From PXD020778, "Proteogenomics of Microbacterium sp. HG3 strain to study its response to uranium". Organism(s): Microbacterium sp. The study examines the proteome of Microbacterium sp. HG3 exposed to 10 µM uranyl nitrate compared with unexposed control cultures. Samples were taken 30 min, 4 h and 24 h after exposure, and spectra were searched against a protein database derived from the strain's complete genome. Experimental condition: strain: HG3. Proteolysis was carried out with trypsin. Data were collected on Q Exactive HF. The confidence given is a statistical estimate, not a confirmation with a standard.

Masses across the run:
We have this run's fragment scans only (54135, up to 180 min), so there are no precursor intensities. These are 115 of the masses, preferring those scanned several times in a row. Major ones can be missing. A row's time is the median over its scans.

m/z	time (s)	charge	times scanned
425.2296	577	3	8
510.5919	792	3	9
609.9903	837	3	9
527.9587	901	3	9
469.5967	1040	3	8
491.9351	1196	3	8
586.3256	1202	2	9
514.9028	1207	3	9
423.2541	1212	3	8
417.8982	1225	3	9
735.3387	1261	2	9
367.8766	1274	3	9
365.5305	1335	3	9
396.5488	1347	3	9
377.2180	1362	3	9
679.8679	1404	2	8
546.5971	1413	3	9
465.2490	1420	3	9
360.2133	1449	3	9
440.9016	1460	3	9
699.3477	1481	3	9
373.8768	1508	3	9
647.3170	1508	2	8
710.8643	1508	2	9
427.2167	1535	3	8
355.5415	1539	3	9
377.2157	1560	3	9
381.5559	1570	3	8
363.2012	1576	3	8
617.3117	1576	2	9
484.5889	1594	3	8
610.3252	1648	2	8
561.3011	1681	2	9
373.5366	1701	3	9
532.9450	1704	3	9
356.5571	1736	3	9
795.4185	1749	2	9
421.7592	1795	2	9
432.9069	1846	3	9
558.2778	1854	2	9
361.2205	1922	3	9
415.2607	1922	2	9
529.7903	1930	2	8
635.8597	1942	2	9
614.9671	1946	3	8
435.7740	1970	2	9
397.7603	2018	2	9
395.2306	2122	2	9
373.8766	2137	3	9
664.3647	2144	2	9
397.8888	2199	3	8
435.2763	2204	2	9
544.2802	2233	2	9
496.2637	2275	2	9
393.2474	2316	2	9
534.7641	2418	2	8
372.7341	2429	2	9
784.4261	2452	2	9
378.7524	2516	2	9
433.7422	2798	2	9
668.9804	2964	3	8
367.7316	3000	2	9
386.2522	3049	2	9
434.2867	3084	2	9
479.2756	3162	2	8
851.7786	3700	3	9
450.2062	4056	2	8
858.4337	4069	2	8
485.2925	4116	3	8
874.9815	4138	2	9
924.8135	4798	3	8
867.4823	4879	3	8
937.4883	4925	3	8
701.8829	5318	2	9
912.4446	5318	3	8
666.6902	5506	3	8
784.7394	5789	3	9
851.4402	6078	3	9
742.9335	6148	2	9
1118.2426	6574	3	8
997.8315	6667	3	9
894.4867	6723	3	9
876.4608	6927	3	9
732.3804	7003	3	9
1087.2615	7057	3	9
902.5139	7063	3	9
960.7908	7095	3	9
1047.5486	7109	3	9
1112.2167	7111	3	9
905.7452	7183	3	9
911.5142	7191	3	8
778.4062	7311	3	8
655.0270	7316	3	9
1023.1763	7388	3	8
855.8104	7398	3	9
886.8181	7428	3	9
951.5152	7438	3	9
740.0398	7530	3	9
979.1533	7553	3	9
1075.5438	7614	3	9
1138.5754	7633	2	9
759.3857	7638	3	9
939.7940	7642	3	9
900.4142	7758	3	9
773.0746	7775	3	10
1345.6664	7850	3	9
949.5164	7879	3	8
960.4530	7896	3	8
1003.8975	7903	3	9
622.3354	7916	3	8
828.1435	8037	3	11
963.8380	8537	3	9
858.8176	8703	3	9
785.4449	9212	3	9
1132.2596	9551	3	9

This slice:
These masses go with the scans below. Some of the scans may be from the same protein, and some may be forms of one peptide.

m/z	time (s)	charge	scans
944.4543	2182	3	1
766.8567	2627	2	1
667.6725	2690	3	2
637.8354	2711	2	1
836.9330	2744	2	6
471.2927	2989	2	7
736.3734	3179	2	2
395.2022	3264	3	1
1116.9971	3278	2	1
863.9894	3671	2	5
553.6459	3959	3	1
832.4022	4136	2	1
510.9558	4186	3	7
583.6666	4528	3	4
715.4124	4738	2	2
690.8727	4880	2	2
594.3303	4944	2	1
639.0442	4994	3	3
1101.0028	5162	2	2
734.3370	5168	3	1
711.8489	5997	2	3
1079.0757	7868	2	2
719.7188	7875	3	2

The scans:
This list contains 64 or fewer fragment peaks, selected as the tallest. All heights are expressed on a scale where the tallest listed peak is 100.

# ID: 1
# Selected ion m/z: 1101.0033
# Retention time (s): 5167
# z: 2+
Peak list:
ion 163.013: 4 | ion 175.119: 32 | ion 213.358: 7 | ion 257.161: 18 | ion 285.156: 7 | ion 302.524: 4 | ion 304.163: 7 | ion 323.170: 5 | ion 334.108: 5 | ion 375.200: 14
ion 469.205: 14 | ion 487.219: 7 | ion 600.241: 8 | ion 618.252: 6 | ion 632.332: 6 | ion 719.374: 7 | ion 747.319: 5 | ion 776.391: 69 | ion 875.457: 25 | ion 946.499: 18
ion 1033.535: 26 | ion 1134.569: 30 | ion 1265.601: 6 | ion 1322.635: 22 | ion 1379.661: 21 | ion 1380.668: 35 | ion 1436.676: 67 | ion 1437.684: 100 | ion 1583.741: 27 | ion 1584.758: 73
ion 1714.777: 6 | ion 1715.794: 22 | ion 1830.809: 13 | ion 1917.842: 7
Fragment ions: 175.119 y1, 257.161 a4, 285.156 b4, 304.163 y2, 334.108 internal SDM, 375.200 y3, 469.205 b6-H2O, 487.219 b6, 600.241 b7-H2O, 618.252 b7, 632.332 y6, 719.374 y7, 747.319 b8-H2O, 776.391 y8, 875.457 y9, 946.499 y10, 1033.535 y11, 1134.569 y12, 1265.601 y13, 1322.635 y14, 1379.661 y15, 1436.676 y16, 1437.684 y16 isotope, 1583.741 y17, 1714.777 y18
Peptide call: GGGLSDMFGGGMTSAVGSSGLAER
Match confidence: 0.99
Source protein: Preprotein translocase subunit SecG (secG, A0ACD4BAS0, Microbacterium maritypicum)

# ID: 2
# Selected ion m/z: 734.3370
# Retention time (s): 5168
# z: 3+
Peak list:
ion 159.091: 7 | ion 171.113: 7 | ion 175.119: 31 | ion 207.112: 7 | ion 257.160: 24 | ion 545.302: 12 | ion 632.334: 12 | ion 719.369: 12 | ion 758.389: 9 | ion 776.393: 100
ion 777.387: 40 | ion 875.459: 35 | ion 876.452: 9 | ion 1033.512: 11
Same neutral mass as scan 1, in a different charge state and at about the same time. The peaks in common include that scan's y1, y6, y7, y8, y9 and y11.
Fragment ions: 171.113 internal GL, 175.119 y1, 545.302 y5, 632.334 y6, 719.369 y7, 758.389 y8-H2O, 776.393 y8, 875.459 y9, 1033.512 y11
Peptide call: GGGLSDMFGGGMTSAVGSSGLAER
Match confidence: 0.90
Source protein: Preprotein translocase subunit SecG (secG, A0ACD4BAS0, Microbacterium maritypicum)

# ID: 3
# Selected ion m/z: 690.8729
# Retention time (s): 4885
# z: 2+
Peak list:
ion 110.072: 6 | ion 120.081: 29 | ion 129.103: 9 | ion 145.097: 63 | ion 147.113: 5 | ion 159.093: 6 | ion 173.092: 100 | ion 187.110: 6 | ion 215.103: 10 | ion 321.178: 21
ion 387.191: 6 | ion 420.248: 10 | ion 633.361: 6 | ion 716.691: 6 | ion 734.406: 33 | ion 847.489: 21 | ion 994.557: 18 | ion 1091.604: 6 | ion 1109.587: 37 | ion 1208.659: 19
Fragment ions: 120.081 F immonium, 129.103 y1-H2O, 145.097 a2, 147.113 y1, 173.092 b2, 187.110 internal VS, 215.103 internal VN(+0.98), 321.178 y3, 387.191 b4, 420.248 y4, 633.361 y6, 734.406 y7, 847.489 y8, 994.557 y9, 1109.587 y10, 1208.659 y11
Peptide call: TAVN(+0.98)FLTNVVSSK
Match confidence: 0.99
Source protein: Large ribosomal subunit protein uL4 (rplD, A0A4Y4B138, Microbacterium maritypicum)

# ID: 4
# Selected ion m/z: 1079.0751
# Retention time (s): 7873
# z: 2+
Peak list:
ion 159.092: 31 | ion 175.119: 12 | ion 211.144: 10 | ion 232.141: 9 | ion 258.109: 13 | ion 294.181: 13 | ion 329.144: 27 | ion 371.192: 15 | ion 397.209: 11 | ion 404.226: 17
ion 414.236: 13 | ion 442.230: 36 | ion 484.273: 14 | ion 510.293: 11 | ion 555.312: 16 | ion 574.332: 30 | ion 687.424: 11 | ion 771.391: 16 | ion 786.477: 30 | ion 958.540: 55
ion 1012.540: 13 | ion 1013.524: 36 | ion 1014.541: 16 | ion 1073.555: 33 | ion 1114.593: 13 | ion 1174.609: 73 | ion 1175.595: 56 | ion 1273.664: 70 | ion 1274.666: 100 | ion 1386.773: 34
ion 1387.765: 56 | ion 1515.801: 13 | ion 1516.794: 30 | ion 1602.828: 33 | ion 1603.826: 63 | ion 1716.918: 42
Fragment ions: 175.119 y1, 232.141 y2, 258.109 internal AAD, 329.144 b4, 371.192 internal AADL, 404.226 y4, 414.236 a5, 442.230 b5, 555.312 b6, 574.332 y6, 687.424 y7, 771.391 b8, 786.477 y8, 958.540 y10, 1073.555 y11, 1174.609 y12, 1273.664 y13, 1274.666 y13 isotope, 1386.773 y14, 1387.765 y14 isotope, 1515.801 y15, 1602.828 y16, 1603.826 y16 isotope
Peptide call: AAADLLSEIVTDGDVLGLTAGR
Match confidence: 0.99

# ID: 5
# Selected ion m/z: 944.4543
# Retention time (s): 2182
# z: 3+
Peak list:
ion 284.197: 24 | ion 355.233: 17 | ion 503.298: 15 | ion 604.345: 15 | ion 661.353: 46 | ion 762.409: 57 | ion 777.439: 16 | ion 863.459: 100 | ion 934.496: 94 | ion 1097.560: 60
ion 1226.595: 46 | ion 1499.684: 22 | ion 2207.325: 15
Fragment ions: 284.197 b3, 355.233 b4, 503.298 y5, 604.345 y6, 661.353 y7, 762.409 y8, 777.439 b7, 863.459 y9, 934.496 y10, 1097.560 y11, 1226.595 y12, 1499.684 y15
Peptide call: AVIAEHRPDDEVSGEEYATTGTGSALR
Match confidence: 0.90

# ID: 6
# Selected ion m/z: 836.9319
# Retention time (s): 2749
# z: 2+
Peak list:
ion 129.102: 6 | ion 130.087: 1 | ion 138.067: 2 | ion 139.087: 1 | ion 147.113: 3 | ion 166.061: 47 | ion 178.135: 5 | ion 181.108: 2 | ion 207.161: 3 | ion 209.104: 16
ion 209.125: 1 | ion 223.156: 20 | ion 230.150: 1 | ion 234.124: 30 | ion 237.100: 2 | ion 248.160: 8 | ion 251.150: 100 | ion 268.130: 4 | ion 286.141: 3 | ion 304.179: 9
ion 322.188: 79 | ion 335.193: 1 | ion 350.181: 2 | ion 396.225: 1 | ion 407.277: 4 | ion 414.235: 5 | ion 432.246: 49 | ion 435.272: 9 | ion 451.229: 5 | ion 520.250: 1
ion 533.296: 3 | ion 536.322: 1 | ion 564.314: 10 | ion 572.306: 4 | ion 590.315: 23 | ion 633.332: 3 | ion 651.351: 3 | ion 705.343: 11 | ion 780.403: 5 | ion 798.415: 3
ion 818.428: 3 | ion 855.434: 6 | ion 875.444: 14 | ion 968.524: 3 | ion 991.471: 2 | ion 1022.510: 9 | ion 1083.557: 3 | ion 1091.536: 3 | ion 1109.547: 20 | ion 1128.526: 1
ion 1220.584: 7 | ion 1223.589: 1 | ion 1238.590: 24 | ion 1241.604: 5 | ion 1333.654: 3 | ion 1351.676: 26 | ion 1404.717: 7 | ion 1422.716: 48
Fragment ions: 129.102 y1-H2O, 130.087 y1-NH3, 147.113 y1, 181.108 internal HA-CO, 209.104 internal HA, 223.156 a2, 230.150 y2-H2O, 248.160 y2, 251.150 b2, 286.141 internal GID, 304.179 b3-H2O, 322.188 b3, 335.193 y3, 407.277 a4, 414.235 y4-H2O, 432.246 y4, 435.272 b4, 451.229 internal HAIE, 533.296 y5, 536.322 a5, 564.314 b5, 572.306 y6-H2O, 590.315 y6, 633.332 b6-H2O, 651.351 b6, 705.343 y7, 798.415 b7, 818.428 y8, 855.434 b8, 875.444 y9, 968.524 b9, 1022.510 y10, 1083.557 b10, 1091.536 y11-H2O, 1109.547 y11, 1220.584 y12-H2O, 1238.590 y12, 1241.604 b12, 1333.654 y13-H2O, 1351.676 y13, 1404.717 y14-H2O, 1422.716 y14
Peptide call: IHAIESFGIDGTPSTK
Match confidence: 0.99
Source protein: Large ribosomal subunit protein uL4 (rplD, A0A4Y4B138, Microbacterium maritypicum)

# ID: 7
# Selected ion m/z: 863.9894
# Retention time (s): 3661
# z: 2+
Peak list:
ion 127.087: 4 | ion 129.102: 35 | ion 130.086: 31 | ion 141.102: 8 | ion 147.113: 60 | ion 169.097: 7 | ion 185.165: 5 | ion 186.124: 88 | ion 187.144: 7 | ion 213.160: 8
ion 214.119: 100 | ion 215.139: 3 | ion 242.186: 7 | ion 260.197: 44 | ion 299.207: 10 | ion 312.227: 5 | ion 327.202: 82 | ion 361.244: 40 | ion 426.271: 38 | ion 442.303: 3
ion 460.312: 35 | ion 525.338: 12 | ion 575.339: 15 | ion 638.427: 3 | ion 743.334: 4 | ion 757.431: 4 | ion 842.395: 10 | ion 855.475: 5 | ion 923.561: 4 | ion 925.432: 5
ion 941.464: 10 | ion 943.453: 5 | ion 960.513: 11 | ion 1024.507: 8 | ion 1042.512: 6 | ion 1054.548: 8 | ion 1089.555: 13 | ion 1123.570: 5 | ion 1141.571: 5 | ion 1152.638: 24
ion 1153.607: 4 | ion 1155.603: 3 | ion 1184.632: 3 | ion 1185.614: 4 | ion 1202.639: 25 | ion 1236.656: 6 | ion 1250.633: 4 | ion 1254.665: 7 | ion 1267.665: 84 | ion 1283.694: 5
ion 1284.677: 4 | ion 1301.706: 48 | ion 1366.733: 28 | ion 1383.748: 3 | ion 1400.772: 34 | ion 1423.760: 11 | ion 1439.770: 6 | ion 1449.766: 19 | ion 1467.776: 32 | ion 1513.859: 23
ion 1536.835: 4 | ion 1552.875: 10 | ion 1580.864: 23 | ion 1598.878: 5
Fragment ions: 129.102 y1-H2O, 130.086 y1-NH3, 147.113 y1, 185.165 internal VL-CO, 186.124 a2, 187.144 internal TL-CO, 213.160 internal VL, 214.119 b2, 215.139 internal TL, 242.186 y2-H2O, 260.197 y2, 299.207 a3, 312.227 internal VLV, 327.202 b3, 361.244 y3, 426.271 b4, 442.303 y4-H2O, 460.312 y4, 525.338 b5, 575.339 y5, 638.427 b6, 757.431 y13²⁺, 855.475 p-NH3²⁺, 923.561 b8, 960.513 y8, 1089.555 y9, 1152.638 b10, 1184.632 y10-H2O, 1185.614 y10-NH3, 1202.639 y10, 1250.633 b11-NH3, 1267.665 b11, 1283.694 y11-H2O, 1284.677 y11-NH3, 1301.706 y11, 1366.733 b12, 1383.748 y12-NH3, 1400.772 y12, 1449.766 b13-H2O, 1467.776 b13, 1513.859 y13, 1552.875 a14, 1580.864 b14
Peptide call: NVLVVIERNDDVTLK
Match confidence: 0.99
Source protein: Large ribosomal subunit protein uL4 (rplD, A0A4Y4B138, Microbacterium maritypicum)

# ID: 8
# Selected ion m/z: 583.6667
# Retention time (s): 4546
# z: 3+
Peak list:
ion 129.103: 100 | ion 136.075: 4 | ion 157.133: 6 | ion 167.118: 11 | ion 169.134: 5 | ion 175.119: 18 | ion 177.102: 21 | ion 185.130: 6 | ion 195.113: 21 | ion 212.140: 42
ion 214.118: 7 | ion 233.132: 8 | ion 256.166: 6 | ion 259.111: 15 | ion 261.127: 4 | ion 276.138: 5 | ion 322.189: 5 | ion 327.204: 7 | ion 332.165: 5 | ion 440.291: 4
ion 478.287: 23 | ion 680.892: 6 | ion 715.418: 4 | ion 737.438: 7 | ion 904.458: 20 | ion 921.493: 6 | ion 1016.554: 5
Fragment ions: 175.119 y1, 195.113 b3²⁺, 212.140 b2-CH4SO, 214.118 internal AAA, 256.166 internal IAA, 259.111 b2-NH3, 276.138 b2, 322.189 y2, 327.204 internal IAAA, 332.165 y5-NH3²⁺, 478.287 y3, 680.892 y13²⁺, 715.418 b7, 737.438 y14²⁺, 904.458 y8-NH3, 921.493 y8, 1016.554 y9-H2O
Peptide call: KM(+15.99)IAAALLGALSDRFR
Match confidence: 0.90
Source protein: Large ribosomal subunit protein uL4 (rplD, A0A4Y4B138, Microbacterium maritypicum)

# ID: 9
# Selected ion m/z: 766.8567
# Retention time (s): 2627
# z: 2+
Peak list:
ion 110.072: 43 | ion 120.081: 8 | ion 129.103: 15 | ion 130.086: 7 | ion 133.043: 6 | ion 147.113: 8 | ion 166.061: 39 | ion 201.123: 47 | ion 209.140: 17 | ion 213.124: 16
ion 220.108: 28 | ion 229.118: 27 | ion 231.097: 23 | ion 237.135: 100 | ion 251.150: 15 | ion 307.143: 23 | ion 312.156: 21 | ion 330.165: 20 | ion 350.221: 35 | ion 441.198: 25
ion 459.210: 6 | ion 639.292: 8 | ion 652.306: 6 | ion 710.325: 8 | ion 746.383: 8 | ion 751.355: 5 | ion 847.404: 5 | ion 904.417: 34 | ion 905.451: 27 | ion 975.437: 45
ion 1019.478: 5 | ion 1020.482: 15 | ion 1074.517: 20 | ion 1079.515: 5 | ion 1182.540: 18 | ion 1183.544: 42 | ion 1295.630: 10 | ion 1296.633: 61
Fragment ions: 110.072 H immonium, 120.081 F immonium, 129.103 y1-H2O, 130.086 y1-NH3, 133.043 C(cam) immonium, 147.113 y1, 201.123 a2, 229.118 b2, 231.097 internal TE, 307.143 y2, 312.156 b3-H2O, 330.165 b3, 441.198 b4-H2O, 459.210 b4, 639.292 y5, 710.325 y6, 847.404 y7, 904.417 y8, 975.437 y9, 1074.517 y10, 1079.515 b11
Peptide call: DLTEVAGHANAFC(+57.02)K
Match confidence: 0.90
Apparently also in the isolation window: VHLYDGTPETFPR [z=2] - 237.135 b2, 350.221 b3, 746.383 y6, 1019.478 y9, 1182.540 y10, 1295.630 y11

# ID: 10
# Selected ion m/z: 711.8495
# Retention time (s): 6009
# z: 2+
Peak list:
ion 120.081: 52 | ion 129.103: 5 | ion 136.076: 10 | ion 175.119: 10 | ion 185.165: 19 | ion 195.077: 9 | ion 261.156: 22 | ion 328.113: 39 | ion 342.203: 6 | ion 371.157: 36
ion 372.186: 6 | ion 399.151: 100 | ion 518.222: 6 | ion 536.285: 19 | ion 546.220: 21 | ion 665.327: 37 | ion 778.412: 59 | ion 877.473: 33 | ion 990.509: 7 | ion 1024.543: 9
Fragment ions: 120.081 F immonium, 129.103 y1-H2O, 195.077 b2-H2O, 261.156 y3, 328.113 b3, 342.203 internal VLE, 371.157 a4, 372.186 y4-NH3, 399.151 b4, 518.222 a5, 536.285 y5, 546.220 b5, 665.327 y6, 778.412 y7, 877.473 y8, 1024.543 y9
Peptide call: (-17.03)-QTDAFVLEFQGGK
Match confidence: 0.99

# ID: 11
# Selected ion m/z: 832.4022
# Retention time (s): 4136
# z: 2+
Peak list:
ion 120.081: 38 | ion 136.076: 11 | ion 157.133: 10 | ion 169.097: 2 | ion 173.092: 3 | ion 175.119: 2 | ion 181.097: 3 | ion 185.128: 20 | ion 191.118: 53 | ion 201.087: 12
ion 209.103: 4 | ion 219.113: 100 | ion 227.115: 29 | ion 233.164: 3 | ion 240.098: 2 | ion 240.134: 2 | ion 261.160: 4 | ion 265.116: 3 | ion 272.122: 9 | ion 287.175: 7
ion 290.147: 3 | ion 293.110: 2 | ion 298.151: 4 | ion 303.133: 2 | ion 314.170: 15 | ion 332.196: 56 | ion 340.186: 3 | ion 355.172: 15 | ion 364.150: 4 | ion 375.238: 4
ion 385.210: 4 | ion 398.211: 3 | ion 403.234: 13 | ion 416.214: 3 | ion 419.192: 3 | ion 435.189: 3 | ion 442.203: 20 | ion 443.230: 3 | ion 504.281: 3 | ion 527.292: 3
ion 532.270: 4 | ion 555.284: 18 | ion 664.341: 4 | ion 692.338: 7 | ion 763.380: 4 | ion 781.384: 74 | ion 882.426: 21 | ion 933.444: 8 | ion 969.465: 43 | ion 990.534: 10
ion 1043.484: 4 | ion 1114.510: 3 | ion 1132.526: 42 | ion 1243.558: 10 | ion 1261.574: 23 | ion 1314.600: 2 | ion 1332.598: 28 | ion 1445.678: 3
Fragment ions: 120.081 F immonium, 136.076 Y immonium, 157.133 internal LA-CO, 173.092 internal AE-CO, 185.128 internal LA, 191.118 a2, 201.087 internal AE, 209.103 y2-H2O, 219.113 b2, 227.115 y2, 233.164 internal FL-CO, 261.160 internal FL, 298.151 y3, 314.170 internal LAE, 332.196 b3, 340.186 internal PEL, 355.172 y4, 364.150 internal AEY, 375.238 a4, 403.234 b4, 442.203 y5, 504.281 a5, 532.270 b5, 555.284 y6, 763.380 y8-H2O, 781.384 y8, 882.426 y9, 969.465 y10, 1114.510 y11-H2O, 1132.526 y11, 1243.558 y12-H2O, 1261.574 y12, 1314.600 y13-H2O, 1332.598 y13, 1445.678 y14
Peptide call: AFLAEYSTPELSGAHA
Match confidence: 0.99

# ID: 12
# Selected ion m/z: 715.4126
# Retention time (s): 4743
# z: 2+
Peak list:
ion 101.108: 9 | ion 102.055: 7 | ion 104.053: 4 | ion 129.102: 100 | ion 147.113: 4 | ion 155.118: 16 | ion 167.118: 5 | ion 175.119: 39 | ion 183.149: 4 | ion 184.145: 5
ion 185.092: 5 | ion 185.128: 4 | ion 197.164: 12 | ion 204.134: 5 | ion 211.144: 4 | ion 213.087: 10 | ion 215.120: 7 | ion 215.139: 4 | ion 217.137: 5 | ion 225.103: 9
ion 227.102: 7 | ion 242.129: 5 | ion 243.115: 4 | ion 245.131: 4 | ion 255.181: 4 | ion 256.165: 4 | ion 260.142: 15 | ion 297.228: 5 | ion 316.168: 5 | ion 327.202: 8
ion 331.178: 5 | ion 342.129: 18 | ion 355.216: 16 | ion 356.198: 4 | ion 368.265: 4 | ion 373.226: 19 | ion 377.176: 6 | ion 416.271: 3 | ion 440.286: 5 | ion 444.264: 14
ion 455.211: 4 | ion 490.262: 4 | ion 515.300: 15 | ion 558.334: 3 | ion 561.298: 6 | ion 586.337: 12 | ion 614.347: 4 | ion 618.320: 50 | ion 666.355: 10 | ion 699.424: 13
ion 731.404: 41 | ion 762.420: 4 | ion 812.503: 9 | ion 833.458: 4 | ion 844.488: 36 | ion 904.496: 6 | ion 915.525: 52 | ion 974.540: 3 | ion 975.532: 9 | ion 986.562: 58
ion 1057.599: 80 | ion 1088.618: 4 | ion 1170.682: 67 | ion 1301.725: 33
Fragment ions: 101.108 a1, 104.053 M immonium, 175.119 y1, 185.128 internal IA, 217.137 internal MI-CO, 242.129 b2-H2O, 243.115 b2-NH3, 245.131 internal MI, 256.165 internal IAA, 260.142 b2, 316.168 internal MIA, 327.202 internal IAAA, 355.216 b3-H2O, 356.198 b3-NH3, 373.226 b3, 377.176 y3, 416.271 a4, 444.264 b4, 490.262 y4, 515.300 b5, 561.298 y5, 586.337 b6, 618.320 y6, 699.424 b7, 731.404 y7, 812.503 b8, 844.488 y8, 915.525 y9, 986.562 y10, 1057.599 y11, 1170.682 y12, 1301.725 y13
Peptide call: KMIAAALLGALSDR
Match confidence: 0.99
Source protein: Large ribosomal subunit protein uL4 (rplD, A0A4Y4B138, Microbacterium maritypicum)

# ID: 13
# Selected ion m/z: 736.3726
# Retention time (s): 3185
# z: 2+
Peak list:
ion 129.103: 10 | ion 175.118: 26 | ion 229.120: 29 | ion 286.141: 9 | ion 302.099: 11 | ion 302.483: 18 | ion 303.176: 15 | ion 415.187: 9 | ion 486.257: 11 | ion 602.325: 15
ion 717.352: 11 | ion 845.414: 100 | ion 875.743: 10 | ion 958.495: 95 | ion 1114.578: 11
Fragment ions: 175.118 y1, 229.120 b2, 286.141 internal EGV, 302.099 internal DEG, 303.176 y2, 415.187 b4, 602.325 y5, 717.352 y6, 845.414 y8, 958.495 y9, 1114.578 y11
Peptide call: LDEGVLGADVAEQR
Match confidence: 0.99

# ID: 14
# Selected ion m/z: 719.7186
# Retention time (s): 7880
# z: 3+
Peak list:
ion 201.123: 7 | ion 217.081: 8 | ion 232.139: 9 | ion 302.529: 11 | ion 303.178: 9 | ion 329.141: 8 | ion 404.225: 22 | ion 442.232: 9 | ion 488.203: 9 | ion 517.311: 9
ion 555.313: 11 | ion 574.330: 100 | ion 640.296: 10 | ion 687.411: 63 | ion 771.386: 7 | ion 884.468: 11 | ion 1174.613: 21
Same neutral mass as scan 4, in a different charge state and at about the same time. The peaks in common include that scan's b5, b6, b8, y2, y4, y6, y7 and y12.
Fragment ions: 201.123 internal LS, 217.081 internal SE, 232.139 y2, 303.178 y3, 329.141 b4, 404.225 y4, 442.232 b5, 517.311 y5, 555.313 b6, 574.330 y6, 687.411 y7, 771.386 b8, 884.468 b9, 1174.613 y12
Peptide call: AAADLLSEIVTDGDVLGLTAGR
Match confidence: 0.99

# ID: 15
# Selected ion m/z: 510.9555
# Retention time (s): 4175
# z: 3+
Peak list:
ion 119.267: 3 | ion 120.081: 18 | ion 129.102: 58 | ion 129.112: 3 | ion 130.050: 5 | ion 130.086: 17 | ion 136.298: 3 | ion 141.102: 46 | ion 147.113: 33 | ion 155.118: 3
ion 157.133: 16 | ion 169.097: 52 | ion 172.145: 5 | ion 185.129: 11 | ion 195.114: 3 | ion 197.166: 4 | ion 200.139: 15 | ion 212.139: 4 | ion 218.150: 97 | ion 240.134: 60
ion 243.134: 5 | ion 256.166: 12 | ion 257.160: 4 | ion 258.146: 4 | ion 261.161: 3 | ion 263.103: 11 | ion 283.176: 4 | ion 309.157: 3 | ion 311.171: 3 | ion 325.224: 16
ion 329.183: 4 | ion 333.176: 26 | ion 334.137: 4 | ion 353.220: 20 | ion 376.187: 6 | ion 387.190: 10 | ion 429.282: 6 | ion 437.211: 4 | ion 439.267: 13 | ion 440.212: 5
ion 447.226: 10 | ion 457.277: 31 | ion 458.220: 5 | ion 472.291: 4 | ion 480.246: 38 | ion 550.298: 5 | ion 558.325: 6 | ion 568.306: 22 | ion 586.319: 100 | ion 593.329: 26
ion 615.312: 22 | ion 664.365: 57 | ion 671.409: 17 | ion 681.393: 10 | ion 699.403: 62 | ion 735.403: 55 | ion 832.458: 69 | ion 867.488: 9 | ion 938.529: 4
Fragment ions: 120.081 b3-H2O²⁺, 129.102 y1-H2O, 130.086 y1-NH3, 141.102 internal PA-CO, 147.113 y1, 157.133 internal AL-CO, 169.097 internal PA, 172.145 a2, 185.129 internal AL, 200.139 b2, 218.150 y2, 240.134 b3-NH3, 243.134 internal IE, 256.166 internal AAL, 257.160 b3, 258.146 internal GSI, 261.161 internal LF, 263.103 internal FD, 329.183 internal AGSI, 333.176 y3, 334.137 internal FDA, 353.220 internal LPAA, 376.187 internal LFD, 387.190 internal GSIE, 429.282 a5, 439.267 b5-H2O, 447.226 internal ALFD, 457.277 b5, 480.246 y4, 558.325 a6, 568.306 b6-H2O, 586.319 b6, 593.329 y5, 615.312 internal PAALFD, 664.365 y6, 671.409 a7, 681.393 b7-H2O, 699.403 b7, 735.403 y7, 832.458 y8, 867.488 b9, 938.529 b10
Peptide call: KAGSIELPAALFDAK
Match confidence: 0.99
Source protein: Large ribosomal subunit protein uL4 (rplD, A0A4Y4B138, Microbacterium maritypicum)

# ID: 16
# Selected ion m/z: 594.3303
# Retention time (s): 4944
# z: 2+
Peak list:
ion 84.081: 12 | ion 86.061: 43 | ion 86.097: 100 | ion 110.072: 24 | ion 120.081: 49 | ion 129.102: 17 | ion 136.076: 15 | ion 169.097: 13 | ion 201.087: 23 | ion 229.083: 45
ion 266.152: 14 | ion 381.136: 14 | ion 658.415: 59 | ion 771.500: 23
Fragment ions: 84.081 K-NH3 immonium, 86.061 a1, 86.097 L/I immonium, 129.102 y1-H2O, 201.087 a2, 229.083 b2, 658.415 y6, 771.500 y7
Peptide call: (+42.01)-ADSTLALDVLK
Match confidence: 0.90
Source protein: Large ribosomal subunit protein uL4 (rplD, A0A4Y4B138, Microbacterium maritypicum)

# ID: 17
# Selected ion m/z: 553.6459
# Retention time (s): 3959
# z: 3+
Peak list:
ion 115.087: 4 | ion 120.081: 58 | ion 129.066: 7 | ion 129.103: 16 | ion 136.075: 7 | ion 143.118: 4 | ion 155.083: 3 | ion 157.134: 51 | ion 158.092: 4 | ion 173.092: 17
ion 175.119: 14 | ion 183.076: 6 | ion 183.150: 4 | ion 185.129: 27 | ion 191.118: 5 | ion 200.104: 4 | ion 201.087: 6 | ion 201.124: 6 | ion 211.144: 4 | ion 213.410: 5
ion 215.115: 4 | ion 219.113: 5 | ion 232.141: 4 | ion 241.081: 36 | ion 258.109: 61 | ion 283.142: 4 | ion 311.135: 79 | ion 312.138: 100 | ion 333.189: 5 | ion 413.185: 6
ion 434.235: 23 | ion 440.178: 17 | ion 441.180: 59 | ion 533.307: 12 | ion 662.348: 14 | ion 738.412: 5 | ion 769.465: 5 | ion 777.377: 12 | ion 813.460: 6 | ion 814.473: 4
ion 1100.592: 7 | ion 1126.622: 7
Fragment ions: 120.081 F immonium, 157.134 a2, 158.092 y1-NH3, 175.119 y1, 185.129 b2, 215.115 y2-NH3, 232.141 y2, 333.189 y3, 434.235 y4, 533.307 y5, 662.348 y6, 777.377 y7, 1100.592 y10, 1126.622 b10
Peptide call: IAFARPLIDEVTTGR
Match confidence: 0.99

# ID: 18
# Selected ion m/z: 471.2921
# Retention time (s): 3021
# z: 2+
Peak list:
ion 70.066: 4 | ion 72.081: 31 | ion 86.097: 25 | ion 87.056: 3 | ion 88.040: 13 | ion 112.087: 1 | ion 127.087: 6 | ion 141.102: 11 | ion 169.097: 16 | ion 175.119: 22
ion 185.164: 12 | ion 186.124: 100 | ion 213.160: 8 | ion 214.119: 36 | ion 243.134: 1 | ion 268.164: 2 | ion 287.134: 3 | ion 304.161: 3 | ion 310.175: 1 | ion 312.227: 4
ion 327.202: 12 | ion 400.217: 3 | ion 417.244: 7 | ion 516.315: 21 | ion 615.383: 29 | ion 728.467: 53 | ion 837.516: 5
Compared with scan 7, this peptide measures about 785.39 Da lighter. The peaks in common include that scan's b2 and b3. Shifted by that mass: scan 7's y8 to 175.119 (y1 here), y9 to 304.161 (y2 here), y10 to 417.244 (y3 here), y11 to 516.315 (y4 here), y12 to 615.383 (y5 here).
Fragment ions: 72.081 V immonium, 86.097 L/I immonium, 87.056 a1, 112.087 R-NH3 immonium, 175.119 y1, 185.164 internal VL-CO, 186.124 a2, 213.160 internal VL, 214.119 b2, 243.134 internal IE, 287.134 y2-NH3, 304.161 y2, 310.175 b3-NH3, 312.227 internal VLV, 327.202 b3, 400.217 y3-NH3, 417.244 y3, 516.315 y4, 615.383 y5, 728.467 y6
Peptide call: NVLVVIER
Match confidence: 0.99
Source protein: Large ribosomal subunit protein uL4 (rplD, A0A4Y4B138, Microbacterium maritypicum)

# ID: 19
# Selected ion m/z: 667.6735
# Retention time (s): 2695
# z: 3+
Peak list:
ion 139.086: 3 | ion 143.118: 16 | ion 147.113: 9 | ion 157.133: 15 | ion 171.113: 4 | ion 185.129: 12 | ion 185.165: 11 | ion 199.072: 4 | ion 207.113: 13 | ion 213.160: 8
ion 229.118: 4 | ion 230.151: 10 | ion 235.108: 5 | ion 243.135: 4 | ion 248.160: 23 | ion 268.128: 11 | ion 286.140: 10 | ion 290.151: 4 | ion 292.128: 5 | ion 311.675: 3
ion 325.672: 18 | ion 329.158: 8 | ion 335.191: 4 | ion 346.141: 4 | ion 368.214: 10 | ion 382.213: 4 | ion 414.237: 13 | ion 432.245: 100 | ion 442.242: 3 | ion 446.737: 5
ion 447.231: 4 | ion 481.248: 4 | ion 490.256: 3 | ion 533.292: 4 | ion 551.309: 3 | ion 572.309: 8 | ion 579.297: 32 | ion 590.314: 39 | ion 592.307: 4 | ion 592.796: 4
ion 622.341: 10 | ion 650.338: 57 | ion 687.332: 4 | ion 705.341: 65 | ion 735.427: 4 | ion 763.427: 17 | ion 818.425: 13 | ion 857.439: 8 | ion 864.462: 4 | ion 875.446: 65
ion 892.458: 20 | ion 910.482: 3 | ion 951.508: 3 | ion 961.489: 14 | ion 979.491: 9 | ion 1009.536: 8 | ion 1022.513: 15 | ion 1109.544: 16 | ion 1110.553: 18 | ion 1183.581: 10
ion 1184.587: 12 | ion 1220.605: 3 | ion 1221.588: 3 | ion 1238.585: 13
Against scan 6, the neutral mass is about 328.15 Da heavier. Recurring here: scan 6's y5, y6, y7, y8, y9, y10, y11 and y12. Shifted by that mass: scan 6's b2 to 579.297 (b5 here), b3 to 650.338 (b6 here), b4 to 763.427 (b7 here), b5 to 892.458 (b8 here), b6 to 979.491 (b9 here).
Fragment ions: 143.118 internal GI-CO, 147.113 y1, 157.133 internal AI-CO, 171.113 internal GI, 185.129 internal AI, 207.113 internal SF-CO, 229.118 internal ID, 230.151 y2-H2O, 235.108 internal SF, 243.135 internal IE, 248.160 y2, 286.140 internal GID, 290.151 b5²⁺, 292.128 internal SFG, 325.672 b6²⁺, 329.158 b3, 335.191 y3, 382.213 b7²⁺, 414.237 y4-H2O, 432.245 y4, 442.242 b4, 446.737 b8²⁺, 481.248 b9-H2O²⁺, 490.256 b9²⁺, 533.292 y5, 572.309 y6-H2O, 579.297 b5, 590.314 y6, 622.341 a6, 650.338 b6, 687.332 y7-H2O, 705.341 y7, 735.427 a7, 763.427 b7, 818.425 y8, 857.439 y9-H2O, 875.446 y9, 892.458 b8, 961.489 b9-H2O, 979.491 b9, 1022.513 y10, 1109.544 y11, 1110.553 y11 isotope, 1183.581 b11, 1184.587 b11 isotope, 1238.585 y12
Peptide call: GDRIHAIESFGIDGTPSTK
Match confidence: 0.99
Source protein: Large ribosomal subunit protein uL4 (rplD, A0A4Y4B138, Microbacterium maritypicum)

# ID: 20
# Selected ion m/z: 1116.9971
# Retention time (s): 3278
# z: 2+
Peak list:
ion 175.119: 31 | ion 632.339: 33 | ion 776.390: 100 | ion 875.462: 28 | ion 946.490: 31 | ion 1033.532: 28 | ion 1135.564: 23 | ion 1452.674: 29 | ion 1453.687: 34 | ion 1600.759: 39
Against scan 1, this peptide measures about 31.99 Da heavier. Recurring here: that scan's y1, y6, y8, y9, y10 and y11.
Fragment ions: 175.119 y1, 632.339 y6, 776.390 y8, 875.462 y9, 946.490 y10, 1033.532 y11, 1452.674 y16, 1453.687 y16 isotope
Peptide call: GGGLSDM(+15.99)FGGGM(+15.99)TSAVGSSGLAER
Match confidence: 0.90
Source protein: Preprotein translocase subunit SecG (secG, A0ACD4BAS0, Microbacterium maritypicum)

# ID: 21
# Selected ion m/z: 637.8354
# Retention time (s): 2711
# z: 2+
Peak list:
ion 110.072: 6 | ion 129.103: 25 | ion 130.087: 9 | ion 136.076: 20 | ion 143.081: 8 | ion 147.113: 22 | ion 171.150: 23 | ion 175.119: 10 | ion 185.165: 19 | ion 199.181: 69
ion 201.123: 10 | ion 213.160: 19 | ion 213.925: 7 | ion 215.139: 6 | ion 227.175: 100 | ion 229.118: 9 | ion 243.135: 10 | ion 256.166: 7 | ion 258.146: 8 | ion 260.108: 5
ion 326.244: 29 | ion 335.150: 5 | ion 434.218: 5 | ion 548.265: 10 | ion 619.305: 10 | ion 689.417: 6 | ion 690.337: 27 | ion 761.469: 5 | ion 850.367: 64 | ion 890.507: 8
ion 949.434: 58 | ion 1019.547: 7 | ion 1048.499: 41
Fragment ions: 143.081 internal AA, 175.119 y1, 185.165 internal LV-CO, 199.181 a2, 213.160 internal LV, 227.175 b2, 260.108 internal VC(+57.02), 326.244 b3, 335.150 y2, 434.218 y3, 548.265 y4, 690.337 y6, 850.367 y7, 949.434 y8, 1048.499 y9
Peptide call: ILVVC(+57.02)AANVC(+57.02)R
Match confidence: 0.90
Source protein: Phosphotyrosine protein phosphatase I domain-containing protein (F6W70_12330, A0AAD3X0S6, Microbacterium maritypicum)

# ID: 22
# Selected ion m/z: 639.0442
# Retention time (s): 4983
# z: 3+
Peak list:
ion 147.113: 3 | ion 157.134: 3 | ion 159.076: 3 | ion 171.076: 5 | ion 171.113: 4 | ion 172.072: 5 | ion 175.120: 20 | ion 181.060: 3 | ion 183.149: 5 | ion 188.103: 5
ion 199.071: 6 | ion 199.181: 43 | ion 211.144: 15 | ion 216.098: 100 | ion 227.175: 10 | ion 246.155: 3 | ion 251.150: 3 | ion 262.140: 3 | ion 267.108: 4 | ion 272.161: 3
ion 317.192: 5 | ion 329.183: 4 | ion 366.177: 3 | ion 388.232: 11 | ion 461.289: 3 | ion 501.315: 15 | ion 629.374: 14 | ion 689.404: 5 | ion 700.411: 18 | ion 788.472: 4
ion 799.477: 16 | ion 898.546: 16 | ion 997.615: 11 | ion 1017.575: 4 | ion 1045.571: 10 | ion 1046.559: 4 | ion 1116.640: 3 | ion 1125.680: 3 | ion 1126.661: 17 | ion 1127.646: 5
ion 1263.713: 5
Fragment ions: 171.113 internal VA, 175.120 y1, 183.149 internal IP-CO, 188.103 a2, 199.071 b2-NH3, 199.181 internal LI-CO, 211.144 internal IP, 216.098 b2, 227.175 internal LI, 246.155 y2, 251.150 internal IH, 267.108 internal HQ(+0.98), 317.192 y3, 329.183 b3, 366.177 internal HQ(+0.98)V, 388.232 y4, 461.289 internal PLIH, 501.315 y5, 629.374 y6, 700.411 y7, 799.477 y8, 898.546 y9, 997.615 y10, 1017.575 b9, 1116.640 b10, 1126.661 y11, 1263.713 y12
Peptide call: TNIPLIHQ(+0.98)VVVAQLAAAR
Match confidence: 0.98
Source protein: Large ribosomal subunit protein uL4 (rplD, A0A4Y4B138, Microbacterium maritypicum)

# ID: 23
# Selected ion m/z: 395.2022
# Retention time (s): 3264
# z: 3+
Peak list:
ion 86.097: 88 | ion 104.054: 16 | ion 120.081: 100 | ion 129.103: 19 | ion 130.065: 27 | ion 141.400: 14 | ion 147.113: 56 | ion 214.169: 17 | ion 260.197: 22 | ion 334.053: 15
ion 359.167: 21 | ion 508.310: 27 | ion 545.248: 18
Fragment ions: 86.097 L/I immonium, 104.054 M immonium, 120.081 F immonium, 129.103 y1-H2O, 147.113 y1, 260.197 y2, 359.167 b3, 508.310 y4, 545.248 b4
Peptide call: SRDWMFTIK
Match confidence: 0.99
Source protein: Phosphotyrosine protein phosphatase I domain-containing protein (F6W70_12330, A0AAD3X0S6, Microbacterium maritypicum)

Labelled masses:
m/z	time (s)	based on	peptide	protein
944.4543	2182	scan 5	AVIAEHRPDDEVSGEEYATTGTGSALR	-
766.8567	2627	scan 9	DLTEVAGHANAFC(+57.02)K	-
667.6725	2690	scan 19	GDRIHAIESFGIDGTPSTK	rplD
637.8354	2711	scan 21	ILVVC(+57.02)AANVC(+57.02)R	Phosphotyrosine protein phosphatase I domain-containing protein (A0AAD3X0S6)
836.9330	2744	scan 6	IHAIESFGIDGTPSTK	rplD
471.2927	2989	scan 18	NVLVVIER	rplD
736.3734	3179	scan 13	LDEGVLGADVAEQR	-
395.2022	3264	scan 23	SRDWMFTIK	Phosphotyrosine protein phosphatase I domain-containing protein (A0AAD3X0S6)
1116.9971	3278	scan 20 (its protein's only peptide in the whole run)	GGGLSDM(+15.99)FGGGM(+15.99)TSAVGSSGLAER	secG (rests on one peptide)
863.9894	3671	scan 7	NVLVVIERNDDVTLK	rplD
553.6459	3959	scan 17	IAFARPLIDEVTTGR	-
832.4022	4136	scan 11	AFLAEYSTPELSGAHA	-
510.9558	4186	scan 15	KAGSIELPAALFDAK	rplD
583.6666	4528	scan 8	KM(+15.99)IAAALLGALSDRFR	rplD
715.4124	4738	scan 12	KMIAAALLGALSDR	rplD
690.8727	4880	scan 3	TAVN(+0.98)FLTNVVSSK	rplD
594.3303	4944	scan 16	(+42.01)-ADSTLALDVLK	rplD
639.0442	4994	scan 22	TNIPLIHQ(+0.98)VVVAQLAAAR	rplD
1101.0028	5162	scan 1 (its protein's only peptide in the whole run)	GGGLSDMFGGGMTSAVGSSGLAER	secG (rests on one peptide)
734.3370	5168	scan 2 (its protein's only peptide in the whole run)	GGGLSDMFGGGMTSAVGSSGLAER	secG (rests on one peptide)
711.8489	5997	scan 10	(-17.03)-QTDAFVLEFQGGK	-
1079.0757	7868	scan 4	AAADLLSEIVTDGDVLGLTAGR	-
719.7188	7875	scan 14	AAADLLSEIVTDGDVLGLTAGR	-

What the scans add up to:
- Scans 3, 6, 7, 8, 12, 15, 16, 18, 19 and 22: 10 peptides of Large ribosomal subunit protein uL4 (rplD, A0A4Y4B138, Microbacterium maritypicum). These scans cover residues 2-12, 17-49 and 108-170 of its 220 residues.
- Scans 21 and 23: 2 peptides of Phosphotyrosine protein phosphatase I domain-containing protein (F6W70_12330, A0AAD3X0S6, Microbacterium maritypicum). These scans cover residues 6-16 and 103-111 of its 205 residues.